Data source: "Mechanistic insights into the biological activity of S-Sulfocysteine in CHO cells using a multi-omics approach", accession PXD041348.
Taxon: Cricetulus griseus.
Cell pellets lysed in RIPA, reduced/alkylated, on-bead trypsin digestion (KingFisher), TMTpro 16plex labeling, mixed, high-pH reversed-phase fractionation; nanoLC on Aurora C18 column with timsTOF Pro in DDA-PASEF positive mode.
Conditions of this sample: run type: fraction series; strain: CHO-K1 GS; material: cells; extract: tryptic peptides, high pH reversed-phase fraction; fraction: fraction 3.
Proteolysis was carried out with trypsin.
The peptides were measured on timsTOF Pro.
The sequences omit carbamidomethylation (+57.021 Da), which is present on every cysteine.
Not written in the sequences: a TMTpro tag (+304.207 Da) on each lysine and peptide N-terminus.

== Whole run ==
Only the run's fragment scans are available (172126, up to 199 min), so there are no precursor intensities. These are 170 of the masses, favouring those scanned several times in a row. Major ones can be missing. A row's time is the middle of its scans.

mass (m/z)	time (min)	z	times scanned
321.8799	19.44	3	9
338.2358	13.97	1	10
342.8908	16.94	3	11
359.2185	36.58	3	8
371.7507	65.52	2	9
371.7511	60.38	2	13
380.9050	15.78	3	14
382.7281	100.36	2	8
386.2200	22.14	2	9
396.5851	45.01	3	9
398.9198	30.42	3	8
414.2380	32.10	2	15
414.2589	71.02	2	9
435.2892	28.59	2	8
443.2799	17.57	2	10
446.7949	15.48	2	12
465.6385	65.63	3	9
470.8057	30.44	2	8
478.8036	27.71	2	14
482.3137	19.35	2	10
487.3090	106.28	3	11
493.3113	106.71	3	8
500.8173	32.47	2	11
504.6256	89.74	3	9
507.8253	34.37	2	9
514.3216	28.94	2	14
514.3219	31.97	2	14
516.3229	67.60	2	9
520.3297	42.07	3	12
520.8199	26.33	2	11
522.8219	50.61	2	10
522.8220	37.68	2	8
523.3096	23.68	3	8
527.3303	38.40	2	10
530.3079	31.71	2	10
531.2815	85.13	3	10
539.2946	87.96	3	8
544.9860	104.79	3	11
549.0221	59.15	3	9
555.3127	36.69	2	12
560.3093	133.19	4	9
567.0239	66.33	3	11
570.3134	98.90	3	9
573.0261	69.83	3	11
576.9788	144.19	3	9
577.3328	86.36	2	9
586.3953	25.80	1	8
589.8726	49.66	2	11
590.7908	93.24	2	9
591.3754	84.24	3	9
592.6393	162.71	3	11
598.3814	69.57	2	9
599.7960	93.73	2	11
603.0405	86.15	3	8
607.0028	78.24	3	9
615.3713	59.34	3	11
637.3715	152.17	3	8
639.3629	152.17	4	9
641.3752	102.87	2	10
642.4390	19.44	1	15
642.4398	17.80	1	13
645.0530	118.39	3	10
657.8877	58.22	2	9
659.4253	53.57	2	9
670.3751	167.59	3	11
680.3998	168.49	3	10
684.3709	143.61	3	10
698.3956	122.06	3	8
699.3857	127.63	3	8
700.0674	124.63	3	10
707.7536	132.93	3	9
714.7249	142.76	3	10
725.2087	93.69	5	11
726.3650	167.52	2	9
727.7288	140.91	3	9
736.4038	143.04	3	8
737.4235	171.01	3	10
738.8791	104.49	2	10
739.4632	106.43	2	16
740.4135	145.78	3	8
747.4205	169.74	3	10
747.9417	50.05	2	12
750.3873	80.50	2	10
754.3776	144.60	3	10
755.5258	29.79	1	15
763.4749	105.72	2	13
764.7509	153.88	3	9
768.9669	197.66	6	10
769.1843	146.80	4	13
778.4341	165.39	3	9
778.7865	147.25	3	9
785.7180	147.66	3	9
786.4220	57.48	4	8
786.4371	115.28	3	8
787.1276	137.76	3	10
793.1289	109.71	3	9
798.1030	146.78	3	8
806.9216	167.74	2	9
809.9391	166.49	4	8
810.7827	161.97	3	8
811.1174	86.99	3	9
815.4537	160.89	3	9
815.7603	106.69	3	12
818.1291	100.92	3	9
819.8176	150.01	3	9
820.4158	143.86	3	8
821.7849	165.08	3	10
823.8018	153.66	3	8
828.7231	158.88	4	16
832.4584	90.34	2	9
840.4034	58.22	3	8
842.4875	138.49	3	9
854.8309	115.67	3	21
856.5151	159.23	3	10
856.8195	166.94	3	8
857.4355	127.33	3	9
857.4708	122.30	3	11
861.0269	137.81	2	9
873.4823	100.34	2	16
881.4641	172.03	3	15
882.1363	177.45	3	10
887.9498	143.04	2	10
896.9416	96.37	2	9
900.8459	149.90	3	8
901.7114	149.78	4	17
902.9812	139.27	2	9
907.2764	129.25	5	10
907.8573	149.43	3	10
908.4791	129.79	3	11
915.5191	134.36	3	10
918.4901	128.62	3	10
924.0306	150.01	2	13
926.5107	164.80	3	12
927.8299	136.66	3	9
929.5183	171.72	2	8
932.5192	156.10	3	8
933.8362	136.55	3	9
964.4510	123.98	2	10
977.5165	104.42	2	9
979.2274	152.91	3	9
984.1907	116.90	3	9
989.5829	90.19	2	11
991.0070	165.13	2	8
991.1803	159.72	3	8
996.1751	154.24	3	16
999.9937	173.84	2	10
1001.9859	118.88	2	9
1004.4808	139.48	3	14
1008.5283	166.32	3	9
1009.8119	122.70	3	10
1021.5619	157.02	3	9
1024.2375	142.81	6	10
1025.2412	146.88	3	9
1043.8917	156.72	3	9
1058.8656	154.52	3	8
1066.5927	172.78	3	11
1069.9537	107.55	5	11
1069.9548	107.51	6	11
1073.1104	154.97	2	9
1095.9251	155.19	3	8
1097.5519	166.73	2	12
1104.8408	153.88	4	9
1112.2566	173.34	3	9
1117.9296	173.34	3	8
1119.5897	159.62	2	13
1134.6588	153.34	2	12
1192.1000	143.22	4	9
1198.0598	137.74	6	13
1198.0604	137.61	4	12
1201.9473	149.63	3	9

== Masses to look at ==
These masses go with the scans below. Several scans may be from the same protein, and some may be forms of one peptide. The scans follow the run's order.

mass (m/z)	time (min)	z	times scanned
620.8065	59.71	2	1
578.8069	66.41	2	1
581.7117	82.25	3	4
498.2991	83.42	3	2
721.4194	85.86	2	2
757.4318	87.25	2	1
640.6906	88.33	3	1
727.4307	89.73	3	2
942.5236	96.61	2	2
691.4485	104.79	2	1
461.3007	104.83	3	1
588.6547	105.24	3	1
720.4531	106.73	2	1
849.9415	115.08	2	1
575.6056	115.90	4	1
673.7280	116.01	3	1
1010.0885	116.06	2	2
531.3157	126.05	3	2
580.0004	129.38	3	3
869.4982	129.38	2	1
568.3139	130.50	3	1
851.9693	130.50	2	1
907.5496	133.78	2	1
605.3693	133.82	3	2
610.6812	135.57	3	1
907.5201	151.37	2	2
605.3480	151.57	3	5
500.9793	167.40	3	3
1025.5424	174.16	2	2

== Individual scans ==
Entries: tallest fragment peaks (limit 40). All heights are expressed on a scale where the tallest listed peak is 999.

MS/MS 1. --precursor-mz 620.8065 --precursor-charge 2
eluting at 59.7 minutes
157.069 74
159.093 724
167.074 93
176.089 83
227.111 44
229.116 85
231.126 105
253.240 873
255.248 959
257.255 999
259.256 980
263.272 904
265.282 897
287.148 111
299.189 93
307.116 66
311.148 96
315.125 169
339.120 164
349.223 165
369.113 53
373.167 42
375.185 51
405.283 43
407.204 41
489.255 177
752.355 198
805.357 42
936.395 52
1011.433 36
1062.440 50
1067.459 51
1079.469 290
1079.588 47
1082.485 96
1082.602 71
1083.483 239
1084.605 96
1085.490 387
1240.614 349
Peak identities: {"W immonium": 159.09, "y3": 489.26, "b4": 752.36, "y6": 805.36, "parent": 1240.61}
Call: MNSDWQR
Probability: 0.85
Source protein: Leucine-rich PPR motif-containing protein, mitochondrial (Lrpprc, G3GV47)

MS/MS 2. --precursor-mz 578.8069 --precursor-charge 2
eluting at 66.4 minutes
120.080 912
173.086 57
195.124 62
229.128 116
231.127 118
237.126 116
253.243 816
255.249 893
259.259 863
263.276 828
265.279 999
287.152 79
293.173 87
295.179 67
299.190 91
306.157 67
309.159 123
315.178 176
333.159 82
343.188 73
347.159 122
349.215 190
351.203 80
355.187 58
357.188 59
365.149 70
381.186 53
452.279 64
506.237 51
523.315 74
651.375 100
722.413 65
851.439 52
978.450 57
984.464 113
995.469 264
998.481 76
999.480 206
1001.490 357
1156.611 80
Peak identities: {"F immonium": 120.08, "y2": 306.16, "b1": 452.28, "y4": 506.24, "b2": 523.32, "b3": 651.38, "b4": 722.41}
Call: FAQAEMR
Probability: 0.98
Source protein: Leucine-rich PPR motif-containing protein, mitochondrial (Lrpprc, G3GV47)

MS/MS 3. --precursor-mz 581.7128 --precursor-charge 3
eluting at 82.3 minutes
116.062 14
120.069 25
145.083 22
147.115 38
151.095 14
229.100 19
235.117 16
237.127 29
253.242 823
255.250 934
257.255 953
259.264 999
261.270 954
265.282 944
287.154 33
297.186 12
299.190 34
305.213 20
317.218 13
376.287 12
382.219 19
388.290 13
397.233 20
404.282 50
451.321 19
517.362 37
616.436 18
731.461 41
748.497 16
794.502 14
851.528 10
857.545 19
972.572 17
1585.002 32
Peak identities: {"intact tag": 305.21, "a1": 376.29, "b1": 404.28, "y1": 451.32, "b2": 517.36, "b3": 616.44, "b4": 731.46}
Call: VLVDKEK
Probability: 0.90
Source protein: Leucine-rich PPR motif-containing protein, mitochondrial (Lrpprc, G3GV47)

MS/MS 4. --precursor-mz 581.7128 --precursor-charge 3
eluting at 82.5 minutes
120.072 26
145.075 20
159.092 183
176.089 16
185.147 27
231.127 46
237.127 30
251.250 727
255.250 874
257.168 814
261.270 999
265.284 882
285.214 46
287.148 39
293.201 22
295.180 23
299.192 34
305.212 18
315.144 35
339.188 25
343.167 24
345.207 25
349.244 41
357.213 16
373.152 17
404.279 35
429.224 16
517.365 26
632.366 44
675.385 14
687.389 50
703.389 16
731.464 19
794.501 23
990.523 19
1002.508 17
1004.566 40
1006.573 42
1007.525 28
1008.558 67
Same precursor as scan 3 and at about the same time. Recurring here: scan 3's b1, b2 and b4.
Peak identities: {"intact tag": 305.21, "b1": 404.28, "b2": 517.37, "b4": 731.46}
Call: VLVDKEK
Probability: 0.85
Source protein: Leucine-rich PPR motif-containing protein, mitochondrial (Lrpprc, G3GV47)

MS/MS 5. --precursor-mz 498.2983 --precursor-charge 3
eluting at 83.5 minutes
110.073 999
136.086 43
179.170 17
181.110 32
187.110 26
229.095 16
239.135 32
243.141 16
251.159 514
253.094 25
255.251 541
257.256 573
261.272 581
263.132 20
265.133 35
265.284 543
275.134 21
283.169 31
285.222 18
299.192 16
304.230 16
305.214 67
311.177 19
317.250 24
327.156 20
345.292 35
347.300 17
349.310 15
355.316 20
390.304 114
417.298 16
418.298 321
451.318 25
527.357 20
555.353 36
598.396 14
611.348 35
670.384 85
Peak identities: {"H immonium": 110.07, "intact tag": 305.21, "a1": 390.30, "b1": 418.30, "y1": 451.32, "a2": 527.36, "b2": 555.35, "y2": 611.35, "b3": 670.38}
Call: IHDVLCK
Probability: 0.40
Source protein: Leucine-rich PPR motif-containing protein, mitochondrial (Lrpprc, G3GV47), if the peptide is right

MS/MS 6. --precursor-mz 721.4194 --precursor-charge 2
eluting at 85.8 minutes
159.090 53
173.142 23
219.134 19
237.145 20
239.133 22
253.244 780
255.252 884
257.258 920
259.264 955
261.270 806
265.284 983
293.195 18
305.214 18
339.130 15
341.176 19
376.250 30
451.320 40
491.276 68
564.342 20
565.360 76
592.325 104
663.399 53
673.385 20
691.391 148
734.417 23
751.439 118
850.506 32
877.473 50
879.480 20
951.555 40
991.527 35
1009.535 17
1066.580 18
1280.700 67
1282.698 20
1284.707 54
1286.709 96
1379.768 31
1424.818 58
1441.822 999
Peak identities: {"W immonium": 159.09, "intact tag": 305.21, "b1": 376.25, "y1": 451.32, "b2": 491.28, "y2": 565.36, "b3": 592.33, "a4": 663.40, "b4-H2O": 673.39, "b4": 691.39, "y3-NH3": 734.42, "y3": 751.44, "y4": 850.51, "b5": 877.47, "y5": 951.56, "y6": 1066.58, "parent": 1441.82}
Call: ADTVWNK
Probability: 0.90
Source protein: Leucine-rich PPR motif-containing protein, mitochondrial (Lrpprc, G3GV47)

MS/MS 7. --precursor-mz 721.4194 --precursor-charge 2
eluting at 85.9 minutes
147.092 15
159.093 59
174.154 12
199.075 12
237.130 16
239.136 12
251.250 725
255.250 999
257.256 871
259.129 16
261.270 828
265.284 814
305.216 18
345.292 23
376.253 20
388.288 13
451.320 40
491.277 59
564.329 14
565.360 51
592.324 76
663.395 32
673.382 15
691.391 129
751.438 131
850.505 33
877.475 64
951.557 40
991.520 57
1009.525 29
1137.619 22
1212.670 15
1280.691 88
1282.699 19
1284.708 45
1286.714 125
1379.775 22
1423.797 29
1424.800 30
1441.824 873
The same precursor as scan 6 and at about the same time. Shared peaks include scan 6's b3, b4, b5, y1, y2, y3, y4 and y5.
Peak identities: {"W immonium": 159.09, "intact tag": 305.22, "b1": 376.25, "y1": 451.32, "b2": 491.28, "a3": 564.33, "y2": 565.36, "b3": 592.32, "a4": 663.40, "b4-H2O": 673.38, "b4": 691.39, "y3": 751.44, "y4": 850.51, "b5": 877.48, "y5": 951.56, "b6": 991.52, "parent": 1441.82}
Call: ADTVWNK
Probability: 0.90
Source protein: Leucine-rich PPR motif-containing protein, mitochondrial (Lrpprc, G3GV47)

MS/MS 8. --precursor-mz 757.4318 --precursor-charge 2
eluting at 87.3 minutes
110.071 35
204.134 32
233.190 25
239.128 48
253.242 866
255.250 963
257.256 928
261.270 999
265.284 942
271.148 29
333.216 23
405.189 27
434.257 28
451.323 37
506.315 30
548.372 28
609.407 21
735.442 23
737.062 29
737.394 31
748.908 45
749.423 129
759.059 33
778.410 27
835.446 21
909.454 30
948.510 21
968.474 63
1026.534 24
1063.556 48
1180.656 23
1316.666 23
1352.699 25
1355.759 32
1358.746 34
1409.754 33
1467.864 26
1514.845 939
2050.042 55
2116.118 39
Peak identities: {"b1": 434.26, "y1": 451.32, "parent-NH3++": 748.91, "b4": 778.41, "b5": 835.45, "b6": 948.51, "b7": 1063.56}
Call: EMVNGLDK
Probability: 0.90
Source protein: Leucine-rich PPR motif-containing protein, mitochondrial (Lrpprc, G3GV47)

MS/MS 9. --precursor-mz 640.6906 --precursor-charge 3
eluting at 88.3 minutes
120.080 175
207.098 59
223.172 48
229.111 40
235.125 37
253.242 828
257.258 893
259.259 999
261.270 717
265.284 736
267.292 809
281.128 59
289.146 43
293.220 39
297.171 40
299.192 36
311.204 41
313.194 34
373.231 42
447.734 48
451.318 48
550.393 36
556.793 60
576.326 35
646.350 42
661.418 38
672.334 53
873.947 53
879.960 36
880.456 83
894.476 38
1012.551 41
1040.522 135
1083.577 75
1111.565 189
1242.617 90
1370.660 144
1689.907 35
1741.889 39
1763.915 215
Peak identities: {"F immonium": 120.08, "b5-NH3++": 447.73, "y1": 451.32, "y2": 550.39, "b3-NH3": 646.35, "y3-NH3": 661.42, "b5-NH3": 894.48, "b6": 1040.52, "a7": 1083.58, "b7": 1111.57, "b8": 1242.62, "b9": 1370.66}
Call: RDSFTEAMQVK
Probability: 0.90
Source protein: Leucine-rich PPR motif-containing protein, mitochondrial (Lrpprc, G3GV47)

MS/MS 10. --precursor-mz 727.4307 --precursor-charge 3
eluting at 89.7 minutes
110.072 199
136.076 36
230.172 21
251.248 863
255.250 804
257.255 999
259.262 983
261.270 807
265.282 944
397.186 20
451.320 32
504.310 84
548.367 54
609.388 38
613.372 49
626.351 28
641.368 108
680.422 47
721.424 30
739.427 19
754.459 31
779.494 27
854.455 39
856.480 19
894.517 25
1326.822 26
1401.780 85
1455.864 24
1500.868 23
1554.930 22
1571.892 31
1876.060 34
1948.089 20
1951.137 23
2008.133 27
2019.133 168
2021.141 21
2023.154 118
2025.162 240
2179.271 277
Peak identities: {"Y immonium": 136.08, "y1": 451.32, "y3": 609.39, "b3": 626.35, "y4": 680.42, "y8++": 721.42, "b4": 739.43, "y5": 779.49, "b5": 854.46, "b11-H2O++": 856.48, "y6": 894.52, "y7": 1326.82, "b7": 1401.78, "b8": 1500.87, "y9": 1554.93, "b9": 1571.89}
Call: SYALDKDVASAK
Probability: 0.90
Source protein: Leucine-rich PPR motif-containing protein, mitochondrial (Lrpprc, G3GV47)

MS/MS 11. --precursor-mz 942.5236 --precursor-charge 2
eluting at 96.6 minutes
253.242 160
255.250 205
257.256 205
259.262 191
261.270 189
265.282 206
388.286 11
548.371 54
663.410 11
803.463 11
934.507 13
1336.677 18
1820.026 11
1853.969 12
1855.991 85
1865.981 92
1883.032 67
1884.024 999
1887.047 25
Peak identities: {"y2": 548.37, "y3": 663.41, "b9": 1336.68}
Call: LMSENQTIDPK
Probability: 0.60
Source protein: Leucine-rich PPR motif-containing protein, mitochondrial (Lrpprc, G3GV47), if the peptide is right

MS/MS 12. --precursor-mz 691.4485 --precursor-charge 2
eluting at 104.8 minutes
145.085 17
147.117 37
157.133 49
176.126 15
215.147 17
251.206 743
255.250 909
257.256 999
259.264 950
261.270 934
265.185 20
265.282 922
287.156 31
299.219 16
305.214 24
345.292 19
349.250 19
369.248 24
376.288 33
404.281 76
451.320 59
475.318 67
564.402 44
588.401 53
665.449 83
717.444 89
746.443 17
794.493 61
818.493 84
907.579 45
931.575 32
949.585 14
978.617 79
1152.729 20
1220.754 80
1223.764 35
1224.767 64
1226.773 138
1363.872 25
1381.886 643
Peak identities: {"intact tag": 305.21, "a1": 376.29, "b1": 404.28, "y1": 451.32, "b2": 475.32, "y2": 564.40, "b3": 588.40, "y3": 665.45, "b4": 717.44, "y4": 794.49, "b5": 818.49, "y5": 907.58, "b6": 931.58, "y6": 978.62, "parent": 1381.89}
Call: VALETLK
Probability: 0.90
Source protein: Leucine-rich PPR motif-containing protein, mitochondrial (Lrpprc, G3GV47)

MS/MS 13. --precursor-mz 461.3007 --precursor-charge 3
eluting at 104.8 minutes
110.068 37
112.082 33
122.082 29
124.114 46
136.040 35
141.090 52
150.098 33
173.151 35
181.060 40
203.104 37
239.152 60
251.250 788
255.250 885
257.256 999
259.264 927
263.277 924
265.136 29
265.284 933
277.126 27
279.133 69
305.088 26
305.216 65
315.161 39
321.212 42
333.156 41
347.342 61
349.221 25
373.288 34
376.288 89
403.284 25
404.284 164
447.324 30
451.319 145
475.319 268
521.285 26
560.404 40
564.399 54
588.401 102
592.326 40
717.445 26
Same neutral mass as scan 12, at another charge and at about the same time. The peaks in common include that scan's b1, b2, b3, b4, y1 and y2.
Peak identities: {"intact tag": 305.22, "a1": 376.29, "b1": 404.28, "a2": 447.32, "y1": 451.32, "b2": 475.32, "a3": 560.40, "y2": 564.40, "b3": 588.40, "b4": 717.45}
Call: VALETLK
Probability: 0.90
Source protein: Leucine-rich PPR motif-containing protein, mitochondrial (Lrpprc, G3GV47)

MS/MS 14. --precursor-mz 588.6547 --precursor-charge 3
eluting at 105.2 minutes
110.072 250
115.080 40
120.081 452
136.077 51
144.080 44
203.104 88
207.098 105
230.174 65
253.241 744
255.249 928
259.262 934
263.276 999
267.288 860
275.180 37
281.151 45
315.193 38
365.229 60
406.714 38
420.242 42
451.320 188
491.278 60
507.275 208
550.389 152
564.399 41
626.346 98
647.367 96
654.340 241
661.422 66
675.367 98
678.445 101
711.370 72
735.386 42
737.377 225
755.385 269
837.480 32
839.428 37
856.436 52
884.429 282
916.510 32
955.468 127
Relative to scan 9, the neutral mass is about 156.11 Da lighter. The peaks in common include that scan's y1 and y2. Moved by the same mass: that scan's b6 to 884.43 (b5 here), b7 to 955.47 (b6 here).
Peak identities: {"F immonium": 120.08, "b1": 420.24, "y1": 451.32, "b2": 507.28, "y2": 550.39, "a3": 626.35, "b3": 654.34, "y3-NH3": 661.42, "y3": 678.45, "b4-H2O": 737.38, "b4": 755.39, "a5": 856.44, "b5": 884.43, "b6": 955.47}
Call: DSFTEAMQVK
Probability: 0.99
Source protein: Leucine-rich PPR motif-containing protein, mitochondrial (Lrpprc, G3GV47)

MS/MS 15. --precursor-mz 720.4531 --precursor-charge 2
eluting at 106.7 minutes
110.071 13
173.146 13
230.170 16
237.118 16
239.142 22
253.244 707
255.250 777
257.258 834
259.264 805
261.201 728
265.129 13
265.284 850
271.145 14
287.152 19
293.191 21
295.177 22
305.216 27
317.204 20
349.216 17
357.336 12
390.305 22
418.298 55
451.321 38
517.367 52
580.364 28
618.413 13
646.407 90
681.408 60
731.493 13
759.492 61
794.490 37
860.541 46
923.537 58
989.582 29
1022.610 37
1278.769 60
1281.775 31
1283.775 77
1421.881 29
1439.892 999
Peak identities: {"intact tag": 305.22, "a1": 390.31, "b1": 418.30, "y1": 451.32, "b2": 517.37, "y2": 580.36, "a3": 618.41, "b3": 646.41, "y3": 681.41, "a4": 731.49, "b4": 759.49, "y4": 794.49, "b5": 860.54, "y5": 923.54, "b6": 989.58, "y6": 1022.61, "parent": 1439.89}
Call: LVELTEK
Probability: 0.90
Source protein: Leucine-rich PPR motif-containing protein, mitochondrial (Lrpprc, G3GV47)

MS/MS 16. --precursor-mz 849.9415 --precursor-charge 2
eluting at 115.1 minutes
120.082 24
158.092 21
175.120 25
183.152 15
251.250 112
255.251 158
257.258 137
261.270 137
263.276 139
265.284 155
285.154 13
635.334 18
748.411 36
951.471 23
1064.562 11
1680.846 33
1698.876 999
Peak identities: {"F immonium": 120.08, "y1-NH3": 158.09, "y1": 175.12, "b3": 635.33, "b4": 748.41, "y8": 951.47, "y9": 1064.56, "parent": 1698.88}
Call: SNELPLSMNSFR
Probability: 0.90
Source protein: Leucine-rich PPR motif-containing protein, mitochondrial (Lrpprc, G3GV47)

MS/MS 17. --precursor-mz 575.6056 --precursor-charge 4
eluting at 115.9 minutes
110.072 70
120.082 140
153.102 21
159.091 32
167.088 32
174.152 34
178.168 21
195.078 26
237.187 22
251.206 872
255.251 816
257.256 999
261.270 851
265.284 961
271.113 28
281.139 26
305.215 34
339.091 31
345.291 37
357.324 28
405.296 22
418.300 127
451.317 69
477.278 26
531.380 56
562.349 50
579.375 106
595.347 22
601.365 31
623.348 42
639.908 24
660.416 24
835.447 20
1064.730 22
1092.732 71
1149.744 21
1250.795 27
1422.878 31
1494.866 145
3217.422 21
Peak identities: {"intact tag": 305.22, "b1": 418.30, "y1": 451.32, "b2": 531.38, "y2-NH3": 562.35, "y2": 579.38, "y8-H2O++": 595.35, "b6++": 639.91, "b3": 660.42, "a4": 1064.73, "b4": 1092.73, "b5": 1149.74, "b8": 1494.87}
Call: LIEKGETDLIQK
Probability: 0.90
Source protein: Leucine-rich PPR motif-containing protein, mitochondrial (Lrpprc, G3GV47)

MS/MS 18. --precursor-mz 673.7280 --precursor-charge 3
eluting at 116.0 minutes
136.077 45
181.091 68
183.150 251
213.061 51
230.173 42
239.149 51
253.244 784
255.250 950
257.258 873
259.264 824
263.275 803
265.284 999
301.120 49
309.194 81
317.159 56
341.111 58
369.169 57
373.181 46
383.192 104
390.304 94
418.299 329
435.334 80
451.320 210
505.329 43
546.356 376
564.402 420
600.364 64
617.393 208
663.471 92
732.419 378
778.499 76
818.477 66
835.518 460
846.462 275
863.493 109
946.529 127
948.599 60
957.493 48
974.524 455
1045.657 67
Peak identities: {"PIGD internal": 383.19, "a1": 390.30, "b1": 418.30, "y1": 451.32, "b2": 546.36, "y2": 564.40, "b3-NH3": 600.36, "b3": 617.39, "y3": 663.47, "b4": 732.42, "y4": 778.50, "y5": 835.52, "b5": 846.46, "a6": 946.53, "y6": 948.60, "b6-NH3": 957.49, "b6": 974.52, "y7": 1045.66}
Call: LQADNQPIGDVLK
Probability: 0.99
Source protein: Leucine-rich PPR motif-containing protein, mitochondrial (Lrpprc, G3GV47)

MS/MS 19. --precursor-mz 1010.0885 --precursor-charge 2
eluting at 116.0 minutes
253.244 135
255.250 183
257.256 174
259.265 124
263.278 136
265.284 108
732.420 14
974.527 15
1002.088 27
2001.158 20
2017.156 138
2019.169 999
Peak identities: {"b4": 732.42, "b6": 974.53, "parent": 2019.17}
Call: LQADNQPIGDVLK
Probability: 0.60
Source protein: Leucine-rich PPR motif-containing protein, mitochondrial (Lrpprc, G3GV47), if the peptide is right

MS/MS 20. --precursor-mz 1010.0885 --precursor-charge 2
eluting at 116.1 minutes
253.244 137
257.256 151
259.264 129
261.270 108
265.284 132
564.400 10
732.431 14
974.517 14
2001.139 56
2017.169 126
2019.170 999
The same neutral mass as scan 18, in a different charge state and at about the same time. Recurring here: that scan's b4, b6 and y2.
Peak identities: {"y2": 564.40, "b4": 732.43, "b6": 974.52, "parent": 2019.17}
Call: LQADNQPIGDVLK
Probability: 0.90
Source protein: Leucine-rich PPR motif-containing protein, mitochondrial (Lrpprc, G3GV47)

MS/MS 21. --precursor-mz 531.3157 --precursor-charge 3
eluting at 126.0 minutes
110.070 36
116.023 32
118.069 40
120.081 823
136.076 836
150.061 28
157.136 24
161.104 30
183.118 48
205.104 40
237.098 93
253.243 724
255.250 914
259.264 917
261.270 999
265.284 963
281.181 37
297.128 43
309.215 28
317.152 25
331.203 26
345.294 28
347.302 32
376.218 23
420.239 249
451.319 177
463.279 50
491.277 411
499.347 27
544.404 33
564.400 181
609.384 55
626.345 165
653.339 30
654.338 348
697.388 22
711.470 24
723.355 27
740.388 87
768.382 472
Peak identities: {"F immonium": 120.08, "Y immonium": 136.08, "b1": 420.24, "y1": 451.32, "a2": 463.28, "b2": 491.28, "y2": 564.40, "a3": 626.35, "b3": 654.34, "y3": 711.47, "a4": 740.39, "b4": 768.38}
Call: DAYNIFLK
Probability: 0.99
Source protein: Leucine-rich PPR motif-containing protein, mitochondrial (Lrpprc, G3GV47)

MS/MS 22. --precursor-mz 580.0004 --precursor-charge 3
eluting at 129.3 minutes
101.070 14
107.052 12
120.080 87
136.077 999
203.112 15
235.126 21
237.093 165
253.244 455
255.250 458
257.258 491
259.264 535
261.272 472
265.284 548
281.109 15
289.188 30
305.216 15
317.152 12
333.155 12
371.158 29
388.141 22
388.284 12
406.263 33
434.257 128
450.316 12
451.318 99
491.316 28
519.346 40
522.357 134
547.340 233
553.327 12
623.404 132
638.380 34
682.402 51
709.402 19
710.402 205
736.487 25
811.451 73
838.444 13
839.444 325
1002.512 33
Peak identities: {"Y immonium": 136.08, "intact tag": 305.22, "a1": 406.26, "b1": 434.26, "y1": 451.32, "a2": 519.35, "y2": 522.36, "b2": 547.34, "y3": 623.40, "a3": 682.40, "b3": 710.40, "y4": 736.49, "a4": 811.45, "b4": 839.44, "b5": 1002.51}
Call: ELYEYLTAK
Probability: 0.99
Source protein: Leucine-rich PPR motif-containing protein, mitochondrial (Lrpprc, G3GV47)

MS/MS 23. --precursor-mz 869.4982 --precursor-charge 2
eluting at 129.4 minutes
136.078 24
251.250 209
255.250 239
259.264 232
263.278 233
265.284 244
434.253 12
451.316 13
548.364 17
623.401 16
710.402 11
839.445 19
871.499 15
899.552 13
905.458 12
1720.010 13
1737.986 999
The same neutral mass as scan 22, in a different charge state and at about the same time. Recurring here: that scan's b1, b3, b4, y1 and y3.
Peak identities: {"Y immonium": 136.08, "b1": 434.25, "y1": 451.32, "y3": 623.40, "b3": 710.40, "b4": 839.45, "y5": 899.55, "parent": 1737.99}
Call: ELYEYLTAK
Probability: 0.90
Source protein: Leucine-rich PPR motif-containing protein, mitochondrial (Lrpprc, G3GV47)

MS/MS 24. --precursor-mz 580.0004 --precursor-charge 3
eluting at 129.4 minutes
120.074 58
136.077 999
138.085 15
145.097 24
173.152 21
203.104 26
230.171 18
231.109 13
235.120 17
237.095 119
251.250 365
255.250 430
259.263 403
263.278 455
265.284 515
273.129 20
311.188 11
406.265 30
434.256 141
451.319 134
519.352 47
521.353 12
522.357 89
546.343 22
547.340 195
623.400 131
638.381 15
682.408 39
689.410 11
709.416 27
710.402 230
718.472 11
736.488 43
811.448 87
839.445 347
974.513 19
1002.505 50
Same precursor as scan 22 and at about the same time. The peaks in common include that scan's b2, b3, b4, b5, y1, y2, y3 and y4.
Peak identities: {"Y immonium": 136.08, "a1": 406.27, "b1": 434.26, "y1": 451.32, "y2": 522.36, "b2": 547.34, "y3": 623.40, "a3": 682.41, "b3": 710.40, "y4-H2O": 718.47, "y4": 736.49, "a4": 811.45, "b4": 839.45, "a5": 974.51, "b5": 1002.51}
Call: ELYEYLTAK
Probability: 0.99
Source protein: Leucine-rich PPR motif-containing protein, mitochondrial (Lrpprc, G3GV47)

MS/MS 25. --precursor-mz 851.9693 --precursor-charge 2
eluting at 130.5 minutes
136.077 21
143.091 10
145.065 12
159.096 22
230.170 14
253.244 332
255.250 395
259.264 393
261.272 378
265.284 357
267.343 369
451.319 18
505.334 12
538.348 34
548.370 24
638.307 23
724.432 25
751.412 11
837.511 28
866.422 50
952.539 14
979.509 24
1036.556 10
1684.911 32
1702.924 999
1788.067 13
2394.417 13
Peak identities: {"y1": 451.32, "y2": 538.35, "b3": 638.31, "y3": 724.43, "b4": 751.41, "y4": 837.51, "b5": 866.42, "y5": 952.54, "b6": 979.51, "parent": 1702.92}
Call: SMDIDLWSK
Probability: 0.90
Source protein: Leucine-rich PPR motif-containing protein, mitochondrial (Lrpprc, G3GV47)

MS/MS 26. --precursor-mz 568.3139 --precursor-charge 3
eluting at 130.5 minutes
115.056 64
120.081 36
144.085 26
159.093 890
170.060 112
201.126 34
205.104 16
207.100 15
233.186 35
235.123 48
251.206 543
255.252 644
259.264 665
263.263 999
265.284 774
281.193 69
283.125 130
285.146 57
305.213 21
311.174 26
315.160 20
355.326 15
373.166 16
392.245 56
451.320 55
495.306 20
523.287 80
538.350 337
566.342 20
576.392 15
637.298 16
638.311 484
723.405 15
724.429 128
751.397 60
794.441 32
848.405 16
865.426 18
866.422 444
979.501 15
The same neutral mass as scan 25, in a different charge state and at about the same time. Shared peaks include that scan's b3, b4, b5, b6, y1, y2 and y3.
Peak identities: {"W immonium": 159.09, "intact tag": 305.21, "b1": 392.25, "y1": 451.32, "b2": 523.29, "y2": 538.35, "b3": 638.31, "a4": 723.41, "y3": 724.43, "b4": 751.40, "b5-H2O": 848.41, "b5": 866.42, "b6": 979.50}
Call: SMDIDLWSK
Probability: 0.99
Source protein: Leucine-rich PPR motif-containing protein, mitochondrial (Lrpprc, G3GV47)

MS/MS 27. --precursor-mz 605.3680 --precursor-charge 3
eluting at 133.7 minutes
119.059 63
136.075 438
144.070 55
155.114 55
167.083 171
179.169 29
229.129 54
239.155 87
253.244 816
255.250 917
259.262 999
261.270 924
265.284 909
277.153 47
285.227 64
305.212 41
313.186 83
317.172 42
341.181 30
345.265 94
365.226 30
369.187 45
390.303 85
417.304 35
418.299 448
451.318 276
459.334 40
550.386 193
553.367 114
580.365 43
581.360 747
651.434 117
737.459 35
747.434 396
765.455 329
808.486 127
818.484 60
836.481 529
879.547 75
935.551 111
Peak identities: {"Y immonium": 136.08, "intact tag": 305.21, "a1": 390.30, "b1": 418.30, "y1": 451.32, "y2": 550.39, "a2": 553.37, "b2": 581.36, "y3": 651.43, "b4-H2O": 747.43, "a5": 808.49, "b5": 836.48, "y5": 879.55, "b6": 935.55}
Call: LYPSAVLDTVK
Probability: 0.99
Source protein: Leucine-rich PPR motif-containing protein, mitochondrial (Lrpprc, G3GV47)

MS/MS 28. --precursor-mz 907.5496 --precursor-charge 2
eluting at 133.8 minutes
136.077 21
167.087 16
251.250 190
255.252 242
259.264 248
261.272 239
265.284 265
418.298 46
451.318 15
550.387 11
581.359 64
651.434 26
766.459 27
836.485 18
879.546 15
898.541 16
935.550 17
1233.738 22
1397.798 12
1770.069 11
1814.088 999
The same neutral mass as scan 27, at another charge and at about the same time. Shared peaks include scan 27's b1, b2, b5, b6, y1, y2, y3 and y5.
Peak identities: {"Y immonium": 136.08, "b1": 418.30, "y1": 451.32, "y2": 550.39, "b2": 581.36, "y3": 651.43, "y4": 766.46, "b5": 836.49, "y5": 879.55, "parent-H2O++": 898.54, "b6": 935.55, "y9": 1233.74, "parent": 1814.09}
Call: LYPSAVLDTVK
Probability: 0.90
Source protein: Leucine-rich PPR motif-containing protein, mitochondrial (Lrpprc, G3GV47)

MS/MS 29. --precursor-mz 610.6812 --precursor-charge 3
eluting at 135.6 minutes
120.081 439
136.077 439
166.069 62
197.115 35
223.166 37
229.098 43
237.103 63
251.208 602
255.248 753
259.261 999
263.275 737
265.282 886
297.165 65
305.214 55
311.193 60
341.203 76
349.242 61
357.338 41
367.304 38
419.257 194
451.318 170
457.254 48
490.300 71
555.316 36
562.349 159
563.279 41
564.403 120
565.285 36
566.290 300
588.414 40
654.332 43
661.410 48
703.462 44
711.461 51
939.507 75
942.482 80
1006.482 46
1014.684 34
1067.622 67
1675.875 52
Peak identities: {"F immonium": 120.08, "intact tag": 305.21, "b1": 419.26, "y1": 451.32, "y2": 564.40, "b2": 566.29, "b6-CH4SO": 942.48, "b6": 1006.48}
Call: NM(ox)PIDDLFLK
Probability: 0.99
Source protein: Leucine-rich PPR motif-containing protein, mitochondrial (Lrpprc, G3GV47)

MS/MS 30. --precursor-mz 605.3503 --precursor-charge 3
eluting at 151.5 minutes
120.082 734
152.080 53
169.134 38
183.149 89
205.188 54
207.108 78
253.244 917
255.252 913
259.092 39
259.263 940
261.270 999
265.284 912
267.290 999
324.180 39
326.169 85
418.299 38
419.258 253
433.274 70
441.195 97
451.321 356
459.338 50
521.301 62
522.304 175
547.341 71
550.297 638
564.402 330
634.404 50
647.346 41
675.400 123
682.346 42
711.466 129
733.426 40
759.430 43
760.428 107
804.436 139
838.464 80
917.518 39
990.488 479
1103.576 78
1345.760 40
Compared with scan 29, this peptide measures about 15.99 Da lighter. The peaks in common include scan 29's b1, y1 and y2. Shifted by that mass: scan 29's b2 to 550.30, b6 to 990.49.
Peak identities: {"F immonium": 120.08, "PID internal": 326.17, "b1": 419.26, "PIDD internal": 441.20, "y1": 451.32, "a2": 522.30, "b2": 550.30, "y2": 564.40, "b3": 647.35, "y3": 711.47, "b4": 760.43, "b6": 990.49, "b7": 1103.58}
Call: NMPIDDLFLK
Probability: 0.99
Source protein: Leucine-rich PPR motif-containing protein, mitochondrial (Lrpprc, G3GV47)

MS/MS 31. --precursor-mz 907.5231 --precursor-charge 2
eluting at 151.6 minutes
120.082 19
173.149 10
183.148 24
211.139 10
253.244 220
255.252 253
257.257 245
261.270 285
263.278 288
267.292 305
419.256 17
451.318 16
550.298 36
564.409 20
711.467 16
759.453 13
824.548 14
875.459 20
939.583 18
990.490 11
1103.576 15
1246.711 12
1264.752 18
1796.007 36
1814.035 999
The same neutral mass as scan 30, at another charge and at about the same time. Recurring here: that scan's b1, b2, b6, b7, y1, y2 and y3.
Peak identities: {"F immonium": 120.08, "b1": 419.26, "y1": 451.32, "b2": 550.30, "y2": 564.41, "y3": 711.47, "y4": 824.55, "b5": 875.46, "y5": 939.58, "b6": 990.49, "b7": 1103.58, "y8": 1264.75, "parent": 1814.04}
Call: NMPIDDLFLK
Probability: 0.90
Source protein: Leucine-rich PPR motif-containing protein, mitochondrial (Lrpprc, G3GV47)

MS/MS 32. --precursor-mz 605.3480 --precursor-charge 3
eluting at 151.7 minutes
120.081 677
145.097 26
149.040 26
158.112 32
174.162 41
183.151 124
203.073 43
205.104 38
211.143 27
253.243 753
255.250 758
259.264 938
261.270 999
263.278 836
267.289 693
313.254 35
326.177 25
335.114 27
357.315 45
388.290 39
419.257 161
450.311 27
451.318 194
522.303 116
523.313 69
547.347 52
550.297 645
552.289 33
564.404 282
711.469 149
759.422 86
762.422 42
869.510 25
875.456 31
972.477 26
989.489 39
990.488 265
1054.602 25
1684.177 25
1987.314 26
The same precursor as scan 30 and at about the same time. Recurring here: scan 30's b1, b2, b6, y1, y2 and y3.
Peak identities: {"F immonium": 120.08, "b1": 419.26, "y1": 451.32, "a2": 522.30, "b2": 550.30, "y2": 564.40, "y3": 711.47, "b5": 875.46, "b6-H2O": 972.48, "b6": 990.49, "y6": 1054.60}
Call: NMPIDDLFLK
Probability: 0.99
Source protein: Leucine-rich PPR motif-containing protein, mitochondrial (Lrpprc, G3GV47)

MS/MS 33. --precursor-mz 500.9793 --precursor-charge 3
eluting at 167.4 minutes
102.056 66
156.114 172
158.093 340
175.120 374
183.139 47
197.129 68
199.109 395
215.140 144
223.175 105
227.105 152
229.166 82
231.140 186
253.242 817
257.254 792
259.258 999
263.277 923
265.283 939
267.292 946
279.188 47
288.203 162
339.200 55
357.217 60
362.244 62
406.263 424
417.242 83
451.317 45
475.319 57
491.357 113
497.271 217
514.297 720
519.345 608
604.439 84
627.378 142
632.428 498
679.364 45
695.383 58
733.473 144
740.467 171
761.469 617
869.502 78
Peak identities: {"E immonium": 102.06, "y1-NH3": 158.09, "y1": 175.12, "y2": 288.20, "b1": 406.26, "y3": 417.24, "a2": 491.36, "y4-NH3": 497.27, "y4": 514.30, "b2": 519.35, "a3": 604.44, "y5": 627.38, "b3": 632.43, "a4": 733.47, "y6": 740.47, "b4": 761.47, "y7": 869.50}
Call: TLLELIPELR
Probability: 0.99
Source protein: Leucine-rich PPR motif-containing protein, mitochondrial (Lrpprc, G3GV47)

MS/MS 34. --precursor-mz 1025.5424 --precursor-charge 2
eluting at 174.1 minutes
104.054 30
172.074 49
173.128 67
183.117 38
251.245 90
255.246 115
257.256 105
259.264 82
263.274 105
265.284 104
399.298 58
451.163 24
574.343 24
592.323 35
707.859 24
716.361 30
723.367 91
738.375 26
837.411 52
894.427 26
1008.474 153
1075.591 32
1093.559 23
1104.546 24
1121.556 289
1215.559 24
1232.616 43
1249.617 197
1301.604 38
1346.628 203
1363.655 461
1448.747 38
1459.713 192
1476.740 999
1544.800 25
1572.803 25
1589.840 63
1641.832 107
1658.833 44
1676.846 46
Peak identities: {"M immonium": 104.05, "y5": 574.34, "b3": 592.32, "b4": 723.37, "b5": 837.41, "b6": 894.43, "b7": 1008.47, "a8": 1093.56, "b8-NH3": 1104.55, "b8": 1121.56, "b9": 1249.62, "b10-NH3": 1346.63, "b10": 1363.66, "a11": 1448.75, "b11-NH3": 1459.71, "b11": 1476.74, "b12-NH3": 1572.80, "b12": 1589.84, "y15-NH3": 1641.83, "y15": 1658.83, "b13": 1676.85}
Call: SEAMNGNLQNILSLLE
Probability: 0.99
Source protein: Leucine-rich PPR motif-containing protein, mitochondrial (Lrpprc, G3GV47)

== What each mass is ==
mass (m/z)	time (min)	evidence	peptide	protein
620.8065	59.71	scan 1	MNSDWQR	Lrpprc
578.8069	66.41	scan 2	FAQAEMR	Lrpprc
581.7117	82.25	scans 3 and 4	VLVDKEK	Lrpprc
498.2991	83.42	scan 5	IHDVLCK (only a guess)	Lrpprc, if the peptide is right
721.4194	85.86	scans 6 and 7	ADTVWNK	Lrpprc
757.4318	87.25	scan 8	EMVNGLDK	Lrpprc
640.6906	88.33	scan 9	RDSFTEAMQVK	Lrpprc
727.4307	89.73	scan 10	SYALDKDVASAK	Lrpprc
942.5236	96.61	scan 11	LMSENQTIDPK (uncertain)	Lrpprc, if the peptide is right
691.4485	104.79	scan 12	VALETLK	Lrpprc
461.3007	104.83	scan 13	VALETLK	Lrpprc
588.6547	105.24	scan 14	DSFTEAMQVK	Lrpprc
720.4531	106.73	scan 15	LVELTEK	Lrpprc
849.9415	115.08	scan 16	SNELPLSMNSFR	Lrpprc
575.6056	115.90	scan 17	LIEKGETDLIQK	Lrpprc
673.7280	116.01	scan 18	LQADNQPIGDVLK	Lrpprc
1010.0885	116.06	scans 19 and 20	LQADNQPIGDVLK	Lrpprc
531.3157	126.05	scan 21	DAYNIFLK	Lrpprc
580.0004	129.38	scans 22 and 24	ELYEYLTAK	Lrpprc
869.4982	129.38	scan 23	ELYEYLTAK	Lrpprc
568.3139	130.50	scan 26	SMDIDLWSK	Lrpprc
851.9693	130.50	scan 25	SMDIDLWSK	Lrpprc
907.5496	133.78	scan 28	LYPSAVLDTVK	Lrpprc
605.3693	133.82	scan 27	LYPSAVLDTVK	Lrpprc
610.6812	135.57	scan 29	NM(ox)PIDDLFLK	Lrpprc
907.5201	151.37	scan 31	NMPIDDLFLK	Lrpprc
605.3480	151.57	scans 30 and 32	NMPIDDLFLK	Lrpprc
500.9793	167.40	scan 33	TLLELIPELR	Lrpprc
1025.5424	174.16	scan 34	SEAMNGNLQNILSLLE	Lrpprc

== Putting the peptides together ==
- Scans 1, 2, 3, 4, 6, 7, 8, 9, 10, 12, 13, 14, 15, 16, 17, 18, 20, 21, 22, 23, 24, 25, 26, 27, 28, 29, 30, 31, 32, 33 and 34: 20 peptides of Leucine-rich PPR motif-containing protein, mitochondrial (Lrpprc, G3GV47). These scans cover residues 506-540, 550-558, 643-649, 670-682, 739-749, 864-875, 941-947, 966-979, 1049-1056, 1079-1089, 1121-1127, 1162-1169, 1304-1313 and 1325-1355 of its 1392 residues. Scans 5, 11 and 19 may belong here too.